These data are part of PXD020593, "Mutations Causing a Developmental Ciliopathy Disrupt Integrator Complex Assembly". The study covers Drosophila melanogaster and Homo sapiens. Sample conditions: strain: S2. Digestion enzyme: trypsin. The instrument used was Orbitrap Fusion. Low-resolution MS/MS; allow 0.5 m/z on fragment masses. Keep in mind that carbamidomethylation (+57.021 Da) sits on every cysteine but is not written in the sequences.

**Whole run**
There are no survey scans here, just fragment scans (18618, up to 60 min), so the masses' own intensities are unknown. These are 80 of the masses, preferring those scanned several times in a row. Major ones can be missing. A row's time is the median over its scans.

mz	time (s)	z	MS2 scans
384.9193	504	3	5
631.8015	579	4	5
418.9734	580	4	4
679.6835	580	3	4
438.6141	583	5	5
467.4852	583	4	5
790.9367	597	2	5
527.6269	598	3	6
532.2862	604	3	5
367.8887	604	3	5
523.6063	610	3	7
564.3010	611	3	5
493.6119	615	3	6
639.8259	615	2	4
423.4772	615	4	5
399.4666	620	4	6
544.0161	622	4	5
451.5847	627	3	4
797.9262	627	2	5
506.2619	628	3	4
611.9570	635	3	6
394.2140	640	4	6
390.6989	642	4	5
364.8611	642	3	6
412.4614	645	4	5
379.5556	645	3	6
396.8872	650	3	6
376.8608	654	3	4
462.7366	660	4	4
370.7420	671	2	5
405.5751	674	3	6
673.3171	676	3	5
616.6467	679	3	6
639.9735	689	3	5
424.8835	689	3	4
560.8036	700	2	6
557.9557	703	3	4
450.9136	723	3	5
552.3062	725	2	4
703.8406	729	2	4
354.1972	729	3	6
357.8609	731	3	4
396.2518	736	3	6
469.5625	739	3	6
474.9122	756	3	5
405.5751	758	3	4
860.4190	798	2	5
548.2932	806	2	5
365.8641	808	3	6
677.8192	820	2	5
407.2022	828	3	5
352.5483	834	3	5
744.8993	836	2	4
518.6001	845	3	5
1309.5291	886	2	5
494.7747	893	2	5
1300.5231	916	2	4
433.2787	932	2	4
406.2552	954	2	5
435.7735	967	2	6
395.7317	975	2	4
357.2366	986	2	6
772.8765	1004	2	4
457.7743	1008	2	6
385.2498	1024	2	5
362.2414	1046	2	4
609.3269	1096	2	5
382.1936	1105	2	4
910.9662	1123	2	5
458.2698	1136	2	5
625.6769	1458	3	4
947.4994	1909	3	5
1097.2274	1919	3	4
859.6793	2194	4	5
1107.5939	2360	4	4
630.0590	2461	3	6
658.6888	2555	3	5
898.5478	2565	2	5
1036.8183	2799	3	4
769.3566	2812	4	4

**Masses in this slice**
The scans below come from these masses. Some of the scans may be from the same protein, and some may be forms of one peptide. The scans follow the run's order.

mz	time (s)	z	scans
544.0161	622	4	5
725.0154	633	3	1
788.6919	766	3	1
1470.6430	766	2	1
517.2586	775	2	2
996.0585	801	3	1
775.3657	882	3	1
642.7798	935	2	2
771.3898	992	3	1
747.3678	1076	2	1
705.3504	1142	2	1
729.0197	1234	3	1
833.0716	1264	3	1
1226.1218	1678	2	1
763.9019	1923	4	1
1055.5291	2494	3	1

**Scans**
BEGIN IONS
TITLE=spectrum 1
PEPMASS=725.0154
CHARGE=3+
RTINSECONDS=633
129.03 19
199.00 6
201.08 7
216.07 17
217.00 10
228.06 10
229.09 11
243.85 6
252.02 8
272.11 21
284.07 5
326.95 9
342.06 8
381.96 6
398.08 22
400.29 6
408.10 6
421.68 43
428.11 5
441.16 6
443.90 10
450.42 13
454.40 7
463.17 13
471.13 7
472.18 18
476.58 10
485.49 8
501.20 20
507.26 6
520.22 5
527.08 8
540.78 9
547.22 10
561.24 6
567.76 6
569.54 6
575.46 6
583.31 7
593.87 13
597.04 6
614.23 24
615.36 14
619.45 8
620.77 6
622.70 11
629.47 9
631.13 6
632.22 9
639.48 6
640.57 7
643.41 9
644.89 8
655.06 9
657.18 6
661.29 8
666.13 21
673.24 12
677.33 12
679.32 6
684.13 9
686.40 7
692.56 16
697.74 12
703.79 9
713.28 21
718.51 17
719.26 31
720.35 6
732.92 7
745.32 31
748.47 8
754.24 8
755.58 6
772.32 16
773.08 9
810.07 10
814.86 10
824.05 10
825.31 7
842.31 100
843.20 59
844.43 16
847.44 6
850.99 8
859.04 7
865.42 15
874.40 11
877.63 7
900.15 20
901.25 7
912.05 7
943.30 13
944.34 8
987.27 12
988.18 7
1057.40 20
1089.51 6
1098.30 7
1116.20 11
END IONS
Assignments: 272.11 -> y(2)+, 501.20 -> y(4)+, 614.23 -> y(5)+, 745.32 -> y(6)+, 842.31 -> y(7)+, 421.68 -> y(7)++, 472.18 -> y(8)++, 1057.40 -> y(9)+, 593.87 -> y(10)++, 824.05 -> y(16)++, 874.40 -> y(17)++, 527.08 -> b(5)+, 900.15 -> b(10)+, 987.27 -> b(11)+, 865.42 -> y(17)-H2O++, 408.10 -> b(4)-H2O+, 597.04 -> b(6)-NH3+, 684.13 -> b(7)-NH3+, 754.24 -> b(8)-H2O+, 1098.30 -> b(12)-H2O+, 398.08 -> a(4)+, 666.13 -> b(14)++ or y(12)++, 943.30 -> y(8)+ or y(18)++, 719.26 -> p-H2O+++, 901.25 -> b(10)+ 13C, 988.18 -> b(11)+ 13C
Peptide call: SSNHTSSAAGSENTPMLTKPR (prob. 99%)
From: Transcription initiation factor TFIID subunit 12 (Taf12, P49905)

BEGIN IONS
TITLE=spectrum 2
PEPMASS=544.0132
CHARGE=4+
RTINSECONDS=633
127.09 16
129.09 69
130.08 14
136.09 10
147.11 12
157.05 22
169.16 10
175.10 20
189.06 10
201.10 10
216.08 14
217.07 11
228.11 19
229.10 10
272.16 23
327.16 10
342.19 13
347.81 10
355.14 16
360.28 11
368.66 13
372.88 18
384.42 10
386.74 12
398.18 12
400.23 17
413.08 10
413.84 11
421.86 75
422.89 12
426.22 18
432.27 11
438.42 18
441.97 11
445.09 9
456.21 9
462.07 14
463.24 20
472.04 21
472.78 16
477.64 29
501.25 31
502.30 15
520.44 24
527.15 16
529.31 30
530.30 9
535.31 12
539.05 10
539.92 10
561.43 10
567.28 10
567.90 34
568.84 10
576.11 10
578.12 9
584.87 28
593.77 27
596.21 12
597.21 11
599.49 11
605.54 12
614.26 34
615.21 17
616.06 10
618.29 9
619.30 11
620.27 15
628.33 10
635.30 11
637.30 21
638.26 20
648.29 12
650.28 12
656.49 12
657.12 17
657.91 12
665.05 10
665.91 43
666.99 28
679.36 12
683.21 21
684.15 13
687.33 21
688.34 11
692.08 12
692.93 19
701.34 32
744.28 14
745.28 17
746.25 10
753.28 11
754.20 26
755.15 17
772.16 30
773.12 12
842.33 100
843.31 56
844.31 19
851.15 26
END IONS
The same neutral mass as scan 1, at another charge and at about the same time. The peaks in common include that scan's b(5)+, y(2)+, y(4)+, y(6)+, y(7)+, y(7)++ and y(10)++.
Assignments: 272.16 -> y(2)+, 400.23 -> y(3)+, 501.25 -> y(4)+, 745.28 -> y(6)+, 842.33 -> y(7)+, 421.86 -> y(7)++, 593.77 -> y(10)++, 637.30 -> y(11)++, 665.91 -> y(12)++, 426.22 -> b(4)+, 527.15 -> b(5)+, 772.16 -> b(8)+, 157.05 -> b(2)-H2O+ or y(1)-H2O+, 175.10 -> y(1)+ or b(2)+, 614.26 -> y(5)+ or b(6)+, 701.34 -> y(13)++ or b(7)+, 746.25 -> y(6)+ 13C, 773.12 -> b(8)+ 13C
Peptide call: SSNHTSSAAGSENTPMLTKPR (prob. 99%)
From: Transcription initiation factor TFIID subunit 12 (Taf12, P49905)

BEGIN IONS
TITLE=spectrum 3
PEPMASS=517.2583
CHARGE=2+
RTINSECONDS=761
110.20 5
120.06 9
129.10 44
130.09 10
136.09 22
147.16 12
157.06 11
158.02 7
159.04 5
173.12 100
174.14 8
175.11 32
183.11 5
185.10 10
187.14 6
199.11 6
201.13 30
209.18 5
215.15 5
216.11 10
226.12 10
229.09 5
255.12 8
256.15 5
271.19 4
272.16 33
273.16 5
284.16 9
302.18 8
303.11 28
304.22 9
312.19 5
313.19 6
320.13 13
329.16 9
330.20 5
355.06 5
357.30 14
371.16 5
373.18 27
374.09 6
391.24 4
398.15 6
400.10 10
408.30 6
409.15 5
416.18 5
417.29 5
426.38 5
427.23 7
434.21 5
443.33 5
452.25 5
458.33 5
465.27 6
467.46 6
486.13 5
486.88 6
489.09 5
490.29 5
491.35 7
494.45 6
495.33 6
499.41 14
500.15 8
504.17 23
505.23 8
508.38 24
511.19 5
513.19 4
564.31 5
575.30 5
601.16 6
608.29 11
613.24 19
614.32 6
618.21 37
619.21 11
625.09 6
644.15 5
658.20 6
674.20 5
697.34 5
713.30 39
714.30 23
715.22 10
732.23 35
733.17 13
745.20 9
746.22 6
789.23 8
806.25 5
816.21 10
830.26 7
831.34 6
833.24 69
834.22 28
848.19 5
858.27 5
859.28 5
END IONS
Assignments: 175.11 -> y(1)+, 272.16 -> y(2)+, 373.18 -> y(3)+, 504.17 -> y(4)+, 618.21 -> y(5)+, 732.23 -> y(6)+, 833.24 -> y(7)+, 201.13 -> b(2)+, 302.18 -> b(3)+, 416.18 -> b(4)+, 859.28 -> b(8)+, 157.06 -> y(1)-H2O+, 255.12 -> y(2)-NH3+, 183.11 -> b(2)-H2O+, 284.16 -> b(3)-H2O+, 398.15 -> b(4)-H2O+, 513.19 -> b(5)-NH3+, 745.20 -> b(7)-NH3+, 173.12 -> a(2)+, 508.38 -> p-H2O++, 374.09 -> y(3)+ 13C, 505.23 -> y(4)+ 13C, 619.21 -> y(5)+ 13C, 733.17 -> y(6)+ 13C, 834.22 -> y(7)+ 13C
Peptide call: SLTNNMTPR (prob. 99%)
From: Integrator complex subunit 12 (IntS12, Q9VBB3)

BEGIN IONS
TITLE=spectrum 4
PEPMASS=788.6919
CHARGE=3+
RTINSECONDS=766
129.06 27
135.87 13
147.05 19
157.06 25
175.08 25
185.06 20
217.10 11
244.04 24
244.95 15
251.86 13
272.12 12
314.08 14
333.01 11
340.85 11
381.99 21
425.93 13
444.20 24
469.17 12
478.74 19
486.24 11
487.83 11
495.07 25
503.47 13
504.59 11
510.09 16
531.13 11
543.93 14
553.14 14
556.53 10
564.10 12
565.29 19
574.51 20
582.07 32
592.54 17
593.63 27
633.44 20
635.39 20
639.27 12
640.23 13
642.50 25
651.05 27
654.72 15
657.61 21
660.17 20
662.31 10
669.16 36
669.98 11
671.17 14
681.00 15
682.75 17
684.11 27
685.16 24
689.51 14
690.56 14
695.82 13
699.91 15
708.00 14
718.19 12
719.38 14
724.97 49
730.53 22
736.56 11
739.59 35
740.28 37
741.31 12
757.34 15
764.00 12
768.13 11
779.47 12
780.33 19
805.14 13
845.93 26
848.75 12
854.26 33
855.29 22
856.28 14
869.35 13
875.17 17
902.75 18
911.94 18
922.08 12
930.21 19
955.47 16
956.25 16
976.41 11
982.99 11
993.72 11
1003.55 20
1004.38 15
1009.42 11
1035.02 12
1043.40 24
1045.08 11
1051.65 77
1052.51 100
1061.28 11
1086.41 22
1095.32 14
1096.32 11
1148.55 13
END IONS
Assignments: 147.05 -> y(1)+, 495.07 -> y(5)+, 582.07 -> y(6)+, 740.28 -> y(8)+, 854.26 -> y(9)+, 955.47 -> y(10)+, 565.29 -> y(12)++, 1003.55 -> y(19)++, 1095.32 -> y(21)++, 175.08 -> b(2)+, 1148.55 -> b(10)+, 669.16 -> y(7)+ or b(6)+, 1051.65 -> y(20)++ or b(9)+, 135.87 -> imm Y, 741.31 -> y(8)+ 13C, 855.29 -> y(9)+ 13C
Peptide call: SSSPFYRPEPSSSTNASSSSSSK (prob. 99%)
From: Integrator complex subunit 12 (IntS12, Q9VBB3)

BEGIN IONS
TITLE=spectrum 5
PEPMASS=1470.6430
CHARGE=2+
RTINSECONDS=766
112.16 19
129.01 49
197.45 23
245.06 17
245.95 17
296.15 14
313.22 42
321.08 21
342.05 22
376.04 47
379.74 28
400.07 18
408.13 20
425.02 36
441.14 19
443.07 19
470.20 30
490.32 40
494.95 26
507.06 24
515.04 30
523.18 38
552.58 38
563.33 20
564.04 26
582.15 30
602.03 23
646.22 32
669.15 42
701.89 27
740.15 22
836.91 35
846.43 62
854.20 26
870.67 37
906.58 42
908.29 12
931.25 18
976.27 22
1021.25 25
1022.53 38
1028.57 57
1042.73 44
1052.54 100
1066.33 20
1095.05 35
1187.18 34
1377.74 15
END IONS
Against scan 4, this peptide measures about 576.22 Da heavier. The peaks in common include scan 4's y(5)+, y(6)+, y(8)+ and y(9)+.
Assignments: 321.08 -> y(3)+, 408.13 -> y(4)+, 494.95 -> y(5)+, 582.15 -> y(6)+, 669.15 -> y(7)+, 740.15 -> y(8)+, 854.20 -> y(9)+, 376.04 -> b(4)+, 906.58 -> b(17)++, 129.01 -> y(1)-H2O+, 564.04 -> y(6)-H2O+, 646.22 -> b(7)-H2O+
Peptide call: SSNSSNSSSPFYRPEPSSSTNASSSSSSK (prob. 90%)
From: Integrator complex subunit 12 (IntS12, Q9VBB3)

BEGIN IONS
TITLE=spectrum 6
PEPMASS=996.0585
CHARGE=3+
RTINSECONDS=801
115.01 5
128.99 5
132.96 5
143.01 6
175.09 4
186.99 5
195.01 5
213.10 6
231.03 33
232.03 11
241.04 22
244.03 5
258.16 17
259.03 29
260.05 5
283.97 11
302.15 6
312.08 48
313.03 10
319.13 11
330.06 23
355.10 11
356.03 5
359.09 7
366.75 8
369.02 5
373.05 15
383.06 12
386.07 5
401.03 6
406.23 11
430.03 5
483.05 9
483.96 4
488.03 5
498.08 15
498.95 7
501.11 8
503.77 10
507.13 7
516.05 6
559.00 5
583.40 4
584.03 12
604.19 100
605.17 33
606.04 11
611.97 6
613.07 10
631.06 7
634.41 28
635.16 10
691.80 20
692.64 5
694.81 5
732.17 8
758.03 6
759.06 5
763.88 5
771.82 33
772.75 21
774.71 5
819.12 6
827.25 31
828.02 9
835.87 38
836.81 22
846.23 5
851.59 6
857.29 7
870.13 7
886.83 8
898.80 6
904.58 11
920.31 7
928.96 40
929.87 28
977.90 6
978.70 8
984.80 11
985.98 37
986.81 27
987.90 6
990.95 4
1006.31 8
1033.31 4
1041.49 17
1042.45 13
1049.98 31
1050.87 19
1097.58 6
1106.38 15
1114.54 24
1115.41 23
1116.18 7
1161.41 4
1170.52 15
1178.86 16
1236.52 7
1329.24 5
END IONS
Assignments: 175.09 -> y(1)+, 319.13 -> y(3)+, 406.23 -> y(4)+, 507.13 -> y(5)+, 604.19 -> y(6)+, 732.17 -> y(7)+, 366.75 -> y(7)++, 1006.31 -> y(9)+, 503.77 -> y(9)++, 584.03 -> y(10)++, 634.41 -> y(11)++, 691.80 -> y(12)++, 771.82 -> y(13)++, 835.87 -> y(14)++, 928.96 -> y(15)++, 985.98 -> y(16)++, 1049.98 -> y(17)++, 1114.54 -> y(18)++, 1178.86 -> y(19)++, 1329.24 -> y(22)++, 259.03 -> b(2)+, 330.06 -> b(3)+, 401.03 -> b(4)+, 516.05 -> b(5)+, 631.06 -> b(6)+, 990.95 -> b(16)++, 241.04 -> b(2)-H2O+, 312.08 -> b(3)-H2O+, 383.06 -> b(4)-H2O+, 498.08 -> b(5)-H2O+, 613.07 -> b(6)-H2O+, 231.03 -> a(2)+, 373.05 -> a(4)+, 605.17 -> y(6)+ 13C
Peptide call: EEAADDQEQNWQCDTCCNKPTSSGR (prob. 99%)
From: Integrator complex subunit 12 (IntS12, Q9VBB3)

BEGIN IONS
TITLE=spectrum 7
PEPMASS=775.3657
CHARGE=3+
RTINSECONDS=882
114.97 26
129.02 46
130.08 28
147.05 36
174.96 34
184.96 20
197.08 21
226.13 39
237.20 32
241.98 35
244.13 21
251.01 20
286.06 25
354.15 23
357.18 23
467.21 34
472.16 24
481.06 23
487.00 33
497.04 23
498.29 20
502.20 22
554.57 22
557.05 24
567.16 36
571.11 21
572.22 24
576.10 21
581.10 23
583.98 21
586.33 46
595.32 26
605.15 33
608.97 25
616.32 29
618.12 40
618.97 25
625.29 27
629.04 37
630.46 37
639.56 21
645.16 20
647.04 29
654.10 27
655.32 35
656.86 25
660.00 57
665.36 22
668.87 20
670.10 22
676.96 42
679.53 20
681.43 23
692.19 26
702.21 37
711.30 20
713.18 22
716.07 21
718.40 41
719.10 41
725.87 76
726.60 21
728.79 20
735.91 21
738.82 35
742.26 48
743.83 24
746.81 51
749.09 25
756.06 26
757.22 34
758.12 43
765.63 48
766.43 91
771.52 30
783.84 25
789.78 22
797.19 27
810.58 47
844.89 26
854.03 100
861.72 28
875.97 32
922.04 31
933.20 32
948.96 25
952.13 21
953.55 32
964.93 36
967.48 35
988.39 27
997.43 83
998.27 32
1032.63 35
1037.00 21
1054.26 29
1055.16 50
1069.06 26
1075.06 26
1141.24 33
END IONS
Assignments: 174.96 -> y(1)+, 681.43 -> y(7)+, 933.20 -> y(9)+, 718.40 -> y(14)++, 810.58 -> y(16)++, 854.03 -> y(17)++, 997.43 -> y(20)++, 618.12 -> b(7)+, 502.20 -> b(12)++, 756.06 -> b(16)-H2O++, 988.39 -> b(21)++ or y(20)-H2O++
Peptide call: STAASSLSAIGGMEKHN[+0.9840]SSGTSSR (prob. 55%)
From: Integrator complex subunit 12 (IntS12, Q9VBB3), if the peptide is right

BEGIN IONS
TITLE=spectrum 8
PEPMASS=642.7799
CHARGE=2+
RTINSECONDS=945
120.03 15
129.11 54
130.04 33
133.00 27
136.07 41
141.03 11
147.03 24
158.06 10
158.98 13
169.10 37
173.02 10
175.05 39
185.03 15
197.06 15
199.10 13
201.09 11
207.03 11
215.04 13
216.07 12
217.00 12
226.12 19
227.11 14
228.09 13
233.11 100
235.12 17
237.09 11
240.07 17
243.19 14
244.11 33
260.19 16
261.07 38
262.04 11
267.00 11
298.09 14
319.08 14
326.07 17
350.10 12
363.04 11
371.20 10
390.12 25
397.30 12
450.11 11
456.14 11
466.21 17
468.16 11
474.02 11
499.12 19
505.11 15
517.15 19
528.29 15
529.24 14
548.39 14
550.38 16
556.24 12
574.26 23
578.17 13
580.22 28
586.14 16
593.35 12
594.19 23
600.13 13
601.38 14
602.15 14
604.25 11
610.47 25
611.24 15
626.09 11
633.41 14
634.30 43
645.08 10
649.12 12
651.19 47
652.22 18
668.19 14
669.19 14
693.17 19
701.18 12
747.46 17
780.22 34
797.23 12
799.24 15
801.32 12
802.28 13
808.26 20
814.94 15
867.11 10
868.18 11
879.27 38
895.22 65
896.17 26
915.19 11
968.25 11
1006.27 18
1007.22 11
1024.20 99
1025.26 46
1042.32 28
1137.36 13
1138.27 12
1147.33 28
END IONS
Assignments: 175.05 -> y(1)+, 319.08 -> y(3)+, 466.21 -> y(4)+, 580.22 -> y(5)+, 651.19 -> y(6)+, 780.22 -> y(7)+, 895.22 -> y(8)+, 1024.20 -> y(9)+, 1137.36 -> y(10)+, 261.07 -> b(2)+, 390.12 -> b(3)+, 505.11 -> b(4)+, 158.06 -> y(1)-NH3+, 215.04 -> y(2)-NH3+, 243.19 -> b(2)-H2O+, 801.32 -> b(7)-H2O+, 802.28 -> b(7)-NH3+, 233.11 -> a(2)+, 652.22 -> y(6)+ 13C, 896.17 -> y(8)+ 13C, 1025.26 -> y(9)+ 13C
Peptide call: M[+15.9949]LEDEANFSGR (prob. 99%)
From: Integrator complex subunit 12 (IntS12, Q9VBB3)

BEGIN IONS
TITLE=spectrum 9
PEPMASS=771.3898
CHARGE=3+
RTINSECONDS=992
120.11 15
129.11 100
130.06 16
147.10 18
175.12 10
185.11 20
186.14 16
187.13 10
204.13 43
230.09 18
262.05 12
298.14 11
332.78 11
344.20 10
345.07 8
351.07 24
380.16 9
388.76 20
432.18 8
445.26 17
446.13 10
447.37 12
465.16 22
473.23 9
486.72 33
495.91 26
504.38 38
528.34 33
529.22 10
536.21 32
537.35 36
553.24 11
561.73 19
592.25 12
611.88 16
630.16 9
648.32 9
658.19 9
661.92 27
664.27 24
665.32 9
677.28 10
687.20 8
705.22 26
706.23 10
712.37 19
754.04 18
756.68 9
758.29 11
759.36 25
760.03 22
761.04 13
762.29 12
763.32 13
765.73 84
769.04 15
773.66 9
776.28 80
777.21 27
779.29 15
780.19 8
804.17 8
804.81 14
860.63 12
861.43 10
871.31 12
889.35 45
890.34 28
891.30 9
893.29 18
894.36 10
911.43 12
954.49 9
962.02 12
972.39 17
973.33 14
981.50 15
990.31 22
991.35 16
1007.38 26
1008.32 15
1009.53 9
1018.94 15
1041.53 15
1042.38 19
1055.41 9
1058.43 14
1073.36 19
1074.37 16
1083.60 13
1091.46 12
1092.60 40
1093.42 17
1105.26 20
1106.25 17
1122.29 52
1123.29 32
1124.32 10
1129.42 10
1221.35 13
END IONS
Assignments: 147.10 -> y(1)+, 204.13 -> y(2)+, 351.07 -> y(3)+, 465.16 -> y(4)+, 536.21 -> y(5)+, 664.27 -> y(6)+, 332.78 -> y(6)++, 779.29 -> y(7)+, 893.29 -> y(8)+, 1007.38 -> y(9)+, 504.38 -> y(9)++, 1122.29 -> y(10)+, 561.73 -> y(10)++, 661.92 -> y(12)++, 712.37 -> y(13)++, 769.04 -> y(14)++, 804.81 -> y(15)++, 911.43 -> y(17)++, 962.02 -> y(18)++, 1042.38 -> y(19)++, 1092.60 -> y(20)++, 230.09 -> b(2)+, 592.25 -> b(5)+, 705.22 -> b(6)+, 776.28 -> b(7)+, 388.76 -> b(7)++, 889.35 -> b(8)+, 445.26 -> b(8)++, 495.91 -> b(9)++, 1091.46 -> b(10)+, 981.50 -> b(18)++, 762.29 -> y(7)-NH3+, 687.20 -> b(6)-H2O+, 537.35 -> b(10)-H2O++, 677.28 -> a(6)+, 758.29 -> b(7)-H2O+ or b(14)-H2O++, 972.39 -> b(9)-H2O+ or b(18)-H2O++, 990.31 -> y(9)-NH3+ or b(9)+, 1083.60 -> b(20)++ or y(20)-H2O++, 120.11 -> imm F, 665.32 -> y(6)+ 13C, 706.23 -> b(6)+ 13C, 777.21 -> b(7)+ 13C, 780.19 -> y(7)+ 13C, 890.34 -> b(8)+ 13C, 894.36 -> y(8)+ 13C, 1008.32 -> y(9)+ 13C, 1123.29 -> y(10)+ 13C
Peptide call: KTCTTLALTTVDNNDKANFGK (prob. 99%)
From: Large ribosomal subunit protein eL8 (RpL7A, P46223)

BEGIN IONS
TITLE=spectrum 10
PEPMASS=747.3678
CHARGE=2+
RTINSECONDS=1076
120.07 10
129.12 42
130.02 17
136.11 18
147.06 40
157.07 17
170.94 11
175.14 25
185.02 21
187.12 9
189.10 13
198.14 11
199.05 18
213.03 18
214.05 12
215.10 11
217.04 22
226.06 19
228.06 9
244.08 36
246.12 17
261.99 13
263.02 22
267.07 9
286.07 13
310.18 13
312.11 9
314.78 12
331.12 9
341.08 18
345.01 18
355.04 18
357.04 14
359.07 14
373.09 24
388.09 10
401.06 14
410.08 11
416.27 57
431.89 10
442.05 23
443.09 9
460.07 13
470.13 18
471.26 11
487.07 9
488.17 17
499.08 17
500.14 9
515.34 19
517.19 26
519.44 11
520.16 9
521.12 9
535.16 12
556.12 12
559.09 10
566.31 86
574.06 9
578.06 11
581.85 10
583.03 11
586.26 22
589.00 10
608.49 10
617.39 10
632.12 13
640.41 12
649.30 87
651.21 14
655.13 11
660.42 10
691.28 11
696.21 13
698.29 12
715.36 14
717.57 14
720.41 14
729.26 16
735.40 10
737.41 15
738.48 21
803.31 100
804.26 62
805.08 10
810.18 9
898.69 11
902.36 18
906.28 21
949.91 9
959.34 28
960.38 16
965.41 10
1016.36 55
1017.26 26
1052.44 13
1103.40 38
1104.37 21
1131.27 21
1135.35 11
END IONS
Assignments: 147.06 -> y(1)+, 246.12 -> y(2)+, 359.07 -> y(3)+, 416.27 -> y(4)+, 515.34 -> y(5)+, 586.26 -> y(6)+, 803.31 -> y(8)+, 902.36 -> y(9)+, 959.34 -> y(10)+, 1016.36 -> y(11)+, 1103.40 -> y(12)+, 660.42 -> y(14)++, 175.14 -> b(2)+, 261.99 -> b(3)+, 535.16 -> b(6)+, 691.28 -> b(8)+, 1135.35 -> b(13)+, 129.12 -> y(1)-H2O+, 228.06 -> y(2)-H2O+, 157.07 -> b(2)-H2O+, 244.08 -> b(3)-H2O+, 373.09 -> b(4)-H2O+, 460.07 -> b(5)-H2O+, 517.19 -> b(6)-H2O+, 574.06 -> b(7)-H2O+, 738.48 -> p-H2O++, 804.26 -> y(8)+ 13C, 960.38 -> y(10)+ 13C, 1017.26 -> y(11)+ 13C, 1104.37 -> y(12)+ 13C
Peptide call: SSSESGGVGCAVGLVK (prob. 99%)
From: Non-specific lethal 1, isoform M (nsl1, E2QD16)

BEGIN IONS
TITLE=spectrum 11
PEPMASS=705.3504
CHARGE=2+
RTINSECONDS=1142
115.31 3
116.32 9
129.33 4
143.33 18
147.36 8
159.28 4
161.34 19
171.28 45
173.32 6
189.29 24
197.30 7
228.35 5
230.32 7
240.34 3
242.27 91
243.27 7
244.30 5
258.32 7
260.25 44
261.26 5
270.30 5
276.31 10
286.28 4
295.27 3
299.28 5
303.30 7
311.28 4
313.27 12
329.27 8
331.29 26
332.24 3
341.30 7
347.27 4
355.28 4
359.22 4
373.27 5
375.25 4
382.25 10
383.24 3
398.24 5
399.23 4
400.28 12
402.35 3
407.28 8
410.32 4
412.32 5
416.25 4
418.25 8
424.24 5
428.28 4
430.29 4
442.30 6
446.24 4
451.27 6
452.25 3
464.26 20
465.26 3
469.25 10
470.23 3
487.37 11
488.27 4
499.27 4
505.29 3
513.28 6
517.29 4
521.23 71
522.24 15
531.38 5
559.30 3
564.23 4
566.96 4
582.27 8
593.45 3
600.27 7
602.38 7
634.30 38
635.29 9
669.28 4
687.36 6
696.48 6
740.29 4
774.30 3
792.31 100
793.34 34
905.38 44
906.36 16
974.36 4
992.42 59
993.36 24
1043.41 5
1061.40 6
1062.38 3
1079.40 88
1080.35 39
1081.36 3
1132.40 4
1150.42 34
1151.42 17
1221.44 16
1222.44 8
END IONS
Assignments: 147.36 -> y(1)+, 276.31 -> y(2)+, 407.28 -> y(3)+, 464.26 -> y(4)+, 521.23 -> y(5)+, 634.30 -> y(6)+, 792.31 -> y(8)+, 905.38 -> y(9)+, 992.42 -> y(10)+, 1079.40 -> y(11)+, 1150.42 -> y(12)+, 1221.44 -> y(13)+, 189.29 -> b(2)+, 260.25 -> b(3)+, 331.29 -> b(4)+, 418.25 -> b(5)+, 505.29 -> b(6)+, 446.24 -> y(4)-H2O+, 774.30 -> y(8)-H2O+, 974.36 -> y(10)-H2O+, 1061.40 -> y(11)-H2O+, 313.27 -> b(4)-H2O+, 400.28 -> b(5)-H2O+, 600.27 -> b(7)-H2O+, 465.26 -> y(4)+ 13C, 522.24 -> y(5)+ 13C, 635.29 -> y(6)+ 13C, 793.34 -> y(8)+ 13C, 906.36 -> y(9)+ 13C, 993.36 -> y(10)+ 13C, 1080.35 -> y(11)+ 13C, 1151.42 -> y(12)+ 13C, 1222.44 -> y(13)+ 13C
Peptide call: STAASSLSAIGGMEK (prob. 99%)
From: Integrator complex subunit 12 (IntS12, Q9VBB3)

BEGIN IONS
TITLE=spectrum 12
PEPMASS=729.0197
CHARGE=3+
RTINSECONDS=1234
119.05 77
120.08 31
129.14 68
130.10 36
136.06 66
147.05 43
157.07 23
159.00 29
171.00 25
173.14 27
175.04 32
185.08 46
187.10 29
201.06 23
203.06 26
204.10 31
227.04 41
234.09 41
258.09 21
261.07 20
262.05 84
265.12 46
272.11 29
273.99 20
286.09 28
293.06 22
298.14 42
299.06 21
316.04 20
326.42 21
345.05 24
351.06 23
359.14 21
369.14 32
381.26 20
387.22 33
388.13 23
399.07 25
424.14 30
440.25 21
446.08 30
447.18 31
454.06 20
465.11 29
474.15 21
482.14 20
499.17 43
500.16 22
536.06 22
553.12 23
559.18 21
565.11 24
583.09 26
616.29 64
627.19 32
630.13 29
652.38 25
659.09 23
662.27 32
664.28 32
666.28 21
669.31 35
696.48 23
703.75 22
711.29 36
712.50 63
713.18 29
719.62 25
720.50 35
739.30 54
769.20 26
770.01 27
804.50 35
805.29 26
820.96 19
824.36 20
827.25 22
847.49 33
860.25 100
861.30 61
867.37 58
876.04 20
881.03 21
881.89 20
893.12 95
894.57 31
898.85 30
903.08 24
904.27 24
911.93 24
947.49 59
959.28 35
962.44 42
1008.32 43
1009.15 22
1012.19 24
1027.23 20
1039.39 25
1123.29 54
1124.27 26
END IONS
Relative to scan 9, the neutral mass is about 127.11 Da lighter. Shared peaks include that scan's y(3)+, y(4)+, y(5)+, y(6)+, y(8)+, y(12)++, y(14)++ and y(18)++.
Assignments: 147.05 -> y(1)+, 204.10 -> y(2)+, 351.06 -> y(3)+, 465.11 -> y(4)+, 536.06 -> y(5)+, 664.28 -> y(6)+, 893.12 -> y(8)+, 1008.32 -> y(9)+, 1123.29 -> y(10)+, 662.27 -> y(12)++, 713.18 -> y(13)++, 769.20 -> y(14)++, 911.93 -> y(17)++, 962.44 -> y(18)++, 262.05 -> b(2)+, 345.05 -> b(3)-H2O+, 446.08 -> b(4)-H2O+, 559.18 -> b(5)-H2O+, 630.13 -> b(6)-H2O+, 234.09 -> a(2)+, 447.18 -> y(4)-H2O+ or y(8)++, 703.75 -> b(13)++ or y(13)-H2O++, 1009.15 -> y(9)+ 13C, 1124.27 -> y(10)+ 13C
Peptide call: TCTTLALTTVDN[+0.9840]NDKANFGK (prob. 70%); else TCTTLALTTVDNN[+0.9840]DKANFGK (prob. 30%)
The peaks do not settle the modification site.
From: Large ribosomal subunit protein eL8 (RpL7A, P46223)

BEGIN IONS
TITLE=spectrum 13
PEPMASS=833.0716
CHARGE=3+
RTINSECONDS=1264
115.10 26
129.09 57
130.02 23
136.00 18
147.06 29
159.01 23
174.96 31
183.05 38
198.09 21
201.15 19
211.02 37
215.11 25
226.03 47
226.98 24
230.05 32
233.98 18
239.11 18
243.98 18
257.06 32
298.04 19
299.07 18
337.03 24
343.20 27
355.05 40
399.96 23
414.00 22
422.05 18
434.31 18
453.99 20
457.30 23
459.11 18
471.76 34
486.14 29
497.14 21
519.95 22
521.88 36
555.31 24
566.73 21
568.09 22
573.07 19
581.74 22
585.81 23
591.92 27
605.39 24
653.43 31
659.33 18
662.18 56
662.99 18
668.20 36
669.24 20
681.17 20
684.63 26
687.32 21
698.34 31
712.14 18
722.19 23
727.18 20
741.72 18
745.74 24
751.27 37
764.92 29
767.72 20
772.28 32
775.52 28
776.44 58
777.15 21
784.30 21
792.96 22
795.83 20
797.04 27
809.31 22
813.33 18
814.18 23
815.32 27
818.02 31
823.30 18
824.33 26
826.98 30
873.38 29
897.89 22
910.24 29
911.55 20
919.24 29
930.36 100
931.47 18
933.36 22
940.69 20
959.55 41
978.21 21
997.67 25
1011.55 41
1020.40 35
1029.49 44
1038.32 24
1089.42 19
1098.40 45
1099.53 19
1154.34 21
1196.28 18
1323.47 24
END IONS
Assignments: 147.06 -> y(1)+, 722.19 -> y(6)+, 809.31 -> y(7)+, 910.24 -> y(8)+, 1011.55 -> y(9)+, 1098.40 -> y(10)+, 1323.47 -> y(12)+, 662.18 -> y(12)++, 230.05 -> b(2)+, 486.14 -> b(4)+, 573.07 -> b(5)+, 814.18 -> b(7)+, 129.09 -> y(1)-H2O+, 668.20 -> b(6)-H2O+, 826.98 -> p-H2O+++, 669.24 -> b(6)-H2O+ 13C, 1099.53 -> y(10)+ 13C
Peptide call: TQQQSIQQMTPQSTTSSNNFLK (prob. 99%)
From: Non-specific lethal 1, isoform M (nsl1, E2QD16)

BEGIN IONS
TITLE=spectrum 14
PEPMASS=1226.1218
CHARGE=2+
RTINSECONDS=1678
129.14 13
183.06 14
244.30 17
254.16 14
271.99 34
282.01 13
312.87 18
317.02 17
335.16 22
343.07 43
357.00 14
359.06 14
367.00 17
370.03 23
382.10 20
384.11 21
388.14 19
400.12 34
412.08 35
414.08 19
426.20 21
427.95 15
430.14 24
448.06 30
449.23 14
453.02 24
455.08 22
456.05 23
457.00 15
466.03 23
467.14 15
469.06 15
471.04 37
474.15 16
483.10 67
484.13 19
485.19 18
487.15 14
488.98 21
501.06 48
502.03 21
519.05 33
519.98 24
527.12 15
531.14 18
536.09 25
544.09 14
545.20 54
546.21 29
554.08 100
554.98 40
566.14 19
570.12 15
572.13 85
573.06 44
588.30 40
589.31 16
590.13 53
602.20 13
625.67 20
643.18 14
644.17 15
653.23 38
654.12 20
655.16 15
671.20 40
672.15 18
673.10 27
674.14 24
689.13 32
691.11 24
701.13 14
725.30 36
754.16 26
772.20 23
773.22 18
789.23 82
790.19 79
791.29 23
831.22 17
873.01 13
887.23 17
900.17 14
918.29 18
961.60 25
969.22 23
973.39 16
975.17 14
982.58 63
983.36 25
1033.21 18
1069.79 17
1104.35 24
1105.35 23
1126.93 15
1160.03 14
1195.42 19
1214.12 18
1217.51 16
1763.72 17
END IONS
Assignments: 335.16 -> y(3)+, 545.20 -> y(5)+, 789.23 -> y(7)+, 918.29 -> y(8)+, 1033.21 -> y(9)+, 1104.35 -> y(10)+, 831.22 -> y(15)++, 519.05 -> b(6)+, 590.13 -> b(7)+, 689.13 -> b(8)+, 887.23 -> b(10)+, 317.02 -> y(3)-H2O+, 527.12 -> y(5)-H2O+, 271.99 -> b(3)-H2O+, 359.06 -> b(4)-H2O+, 501.06 -> b(6)-H2O+, 572.13 -> b(7)-H2O+, 671.20 -> b(8)-H2O+, 430.14 -> y(4)-H2O+ or b(5)-H2O+, 448.06 -> b(5)+ or y(4)+, 772.20 -> b(9)-H2O+ or y(7)-NH3+, 502.03 -> b(6)-H2O+ 13C, 672.15 -> b(8)-H2O+ 13C
Peptide call: TTSSAAAVTPTVFIADEPM[+15.9949]PLTSK (prob. 99%)
From: Integrator complex subunit 12 (IntS12, Q9VBB3)

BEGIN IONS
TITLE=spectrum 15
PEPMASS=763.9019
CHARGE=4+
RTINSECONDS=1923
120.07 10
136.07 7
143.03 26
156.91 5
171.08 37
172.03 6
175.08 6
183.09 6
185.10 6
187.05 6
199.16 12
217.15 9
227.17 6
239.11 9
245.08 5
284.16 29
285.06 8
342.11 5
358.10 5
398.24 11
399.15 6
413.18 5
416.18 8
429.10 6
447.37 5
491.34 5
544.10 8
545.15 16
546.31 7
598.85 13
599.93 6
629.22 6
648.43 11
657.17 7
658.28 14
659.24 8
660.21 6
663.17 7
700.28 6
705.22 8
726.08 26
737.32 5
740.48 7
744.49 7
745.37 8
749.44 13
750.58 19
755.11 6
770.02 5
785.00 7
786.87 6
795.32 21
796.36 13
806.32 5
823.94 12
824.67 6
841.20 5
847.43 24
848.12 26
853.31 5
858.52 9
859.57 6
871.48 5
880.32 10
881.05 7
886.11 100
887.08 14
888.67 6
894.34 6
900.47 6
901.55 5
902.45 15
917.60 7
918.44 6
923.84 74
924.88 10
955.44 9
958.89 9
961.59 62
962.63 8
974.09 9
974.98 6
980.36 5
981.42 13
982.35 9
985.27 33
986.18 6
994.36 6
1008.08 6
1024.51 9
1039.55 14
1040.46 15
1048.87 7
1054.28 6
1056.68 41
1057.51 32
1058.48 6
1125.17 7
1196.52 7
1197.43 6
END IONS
Assignments: 175.08 -> y(1)+, 416.18 -> y(4)+, 545.15 -> y(5)+, 658.28 -> y(6)+, 795.32 -> y(7)+, 894.34 -> y(8)+, 981.42 -> y(9)+, 1196.52 -> y(11)+, 598.85 -> y(11)++, 648.43 -> y(12)++, 749.44 -> y(14)++, 785.00 -> y(15)++, 858.52 -> y(16)++, 902.45 -> y(17)++, 958.89 -> y(18)++, 1008.08 -> y(19)++, 1056.68 -> y(20)++, 1125.17 -> y(21)++, 750.58 -> y(21)+++, 823.94 -> y(23)+++, 847.43 -> y(24)+++, 886.11 -> y(25)+++, 923.84 -> y(26)+++, 961.59 -> y(27)+++, 985.27 -> y(28)+++, 171.08 -> b(2)+, 284.16 -> b(3)+, 199.16 -> b(4)++, 143.03 -> a(2)+, 398.24 -> y(7)++ or y(4)-H2O+, 120.07 -> imm F, 136.07 -> imm Y, 546.31 -> y(5)+ 13C, 796.36 -> y(7)+ 13C, 982.35 -> y(9)+ 13C, 1197.43 -> y(11)+ 13C
Peptide call: VALLDAGYHPVLSFASDVSQSVHLEAVAR at M+1 (prob. 99%)
From: Non-specific lethal 1, isoform M (nsl1, E2QD16)

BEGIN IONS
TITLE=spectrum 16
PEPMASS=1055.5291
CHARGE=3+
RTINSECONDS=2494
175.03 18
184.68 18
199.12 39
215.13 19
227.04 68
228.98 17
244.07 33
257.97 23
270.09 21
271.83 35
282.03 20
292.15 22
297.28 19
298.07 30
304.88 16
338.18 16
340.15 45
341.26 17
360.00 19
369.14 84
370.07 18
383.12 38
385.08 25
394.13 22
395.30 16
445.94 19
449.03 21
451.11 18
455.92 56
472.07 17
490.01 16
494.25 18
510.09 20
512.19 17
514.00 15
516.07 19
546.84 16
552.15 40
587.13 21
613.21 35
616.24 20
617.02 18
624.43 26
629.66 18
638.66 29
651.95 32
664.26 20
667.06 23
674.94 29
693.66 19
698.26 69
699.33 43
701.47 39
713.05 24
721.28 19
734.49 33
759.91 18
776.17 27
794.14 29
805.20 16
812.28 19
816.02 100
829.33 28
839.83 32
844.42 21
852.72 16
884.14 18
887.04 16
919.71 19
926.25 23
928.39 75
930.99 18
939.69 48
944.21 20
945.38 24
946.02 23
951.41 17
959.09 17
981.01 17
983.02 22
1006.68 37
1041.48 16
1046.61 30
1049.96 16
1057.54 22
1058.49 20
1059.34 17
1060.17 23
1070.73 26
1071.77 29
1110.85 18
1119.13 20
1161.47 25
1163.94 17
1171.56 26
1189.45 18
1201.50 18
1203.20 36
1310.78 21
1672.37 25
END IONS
Assignments: 369.14 -> y(3)+, 455.92 -> y(4)+, 698.26 -> y(6)+, 829.33 -> y(7)+, 928.39 -> y(8)+, 1041.48 -> y(9)+, 1201.50 -> y(10)+, 939.69 -> y(15)++, 1110.85 -> y(18)++, 385.08 -> b(4)+, 472.07 -> b(5)+, 616.24 -> b(7)+, 816.02 -> b(9)+, 944.21 -> b(10)+, 1119.13 -> b(20)++, 852.72 -> b(16)-H2O++, 244.07 -> a(3)+, 271.83 -> y(2)+ or b(3)+, 926.25 -> b(10)-H2O+ or b(17)++, 370.07 -> y(3)+ 13C
Peptide call: AVTLSGSAEQITQCIYQICLVMLESPPR (prob. 99%)
From: IP17311p (mub, A4IJ59)

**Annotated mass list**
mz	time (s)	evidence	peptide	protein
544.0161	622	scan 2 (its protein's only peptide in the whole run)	SSNHTSSAAGSENTPMLTKPR	Taf12 (rests on one peptide)
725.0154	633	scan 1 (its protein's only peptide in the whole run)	SSNHTSSAAGSENTPMLTKPR	Taf12 (rests on one peptide)
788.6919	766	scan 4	SSSPFYRPEPSSSTNASSSSSSK	IntS12
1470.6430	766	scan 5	SSNSSNSSSPFYRPEPSSSTNASSSSSSK	IntS12
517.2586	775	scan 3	SLTNNMTPR	IntS12
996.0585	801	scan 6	EEAADDQEQNWQCDTCCNKPTSSGR	IntS12
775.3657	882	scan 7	STAASSLSAIGGMEKHN[+0.9840]SSGTSSR (uncertain)	IntS12, if the peptide is right
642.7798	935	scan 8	M[+15.9949]LEDEANFSGR	IntS12
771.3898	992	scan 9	KTCTTLALTTVDNNDKANFGK	RpL7A
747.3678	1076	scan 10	SSSESGGVGCAVGLVK	nsl1
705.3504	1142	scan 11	STAASSLSAIGGMEK	IntS12
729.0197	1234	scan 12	TCTTLALTTVDN[+0.9840]NDKANFGK (site uncertain)	RpL7A
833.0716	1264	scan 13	TQQQSIQQMTPQSTTSSNNFLK	nsl1
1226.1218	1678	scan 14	TTSSAAAVTPTVFIADEPM[+15.9949]PLTSK	IntS12
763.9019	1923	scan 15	VALLDAGYHPVLSFASDVSQSVHLEAVAR at M+1	nsl1
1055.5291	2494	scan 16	AVTLSGSAEQITQCIYQICLVMLESPPR	mub

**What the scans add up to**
- Scans 3, 4, 5, 6, 8, 11 and 14: 7 peptides of Integrator complex subunit 12 (IntS12, Q9VBB3). These scans cover residues 54-73, 167-215, 225-253 and 275-289 of its 328 residues. Scan 7 may belong here too.
- Scans 9 and 12: 2 peptides of Large ribosomal subunit protein eL8 (RpL7A, P46223). These scans cover residues 202-222 of its 271 residues.
- Scans 10, 13 and 15: 3 peptides of Non-specific lethal 1, isoform M (nsl1, E2QD16). These scans cover residues 26-41, 277-298 and 790-818 of its 1570 residues.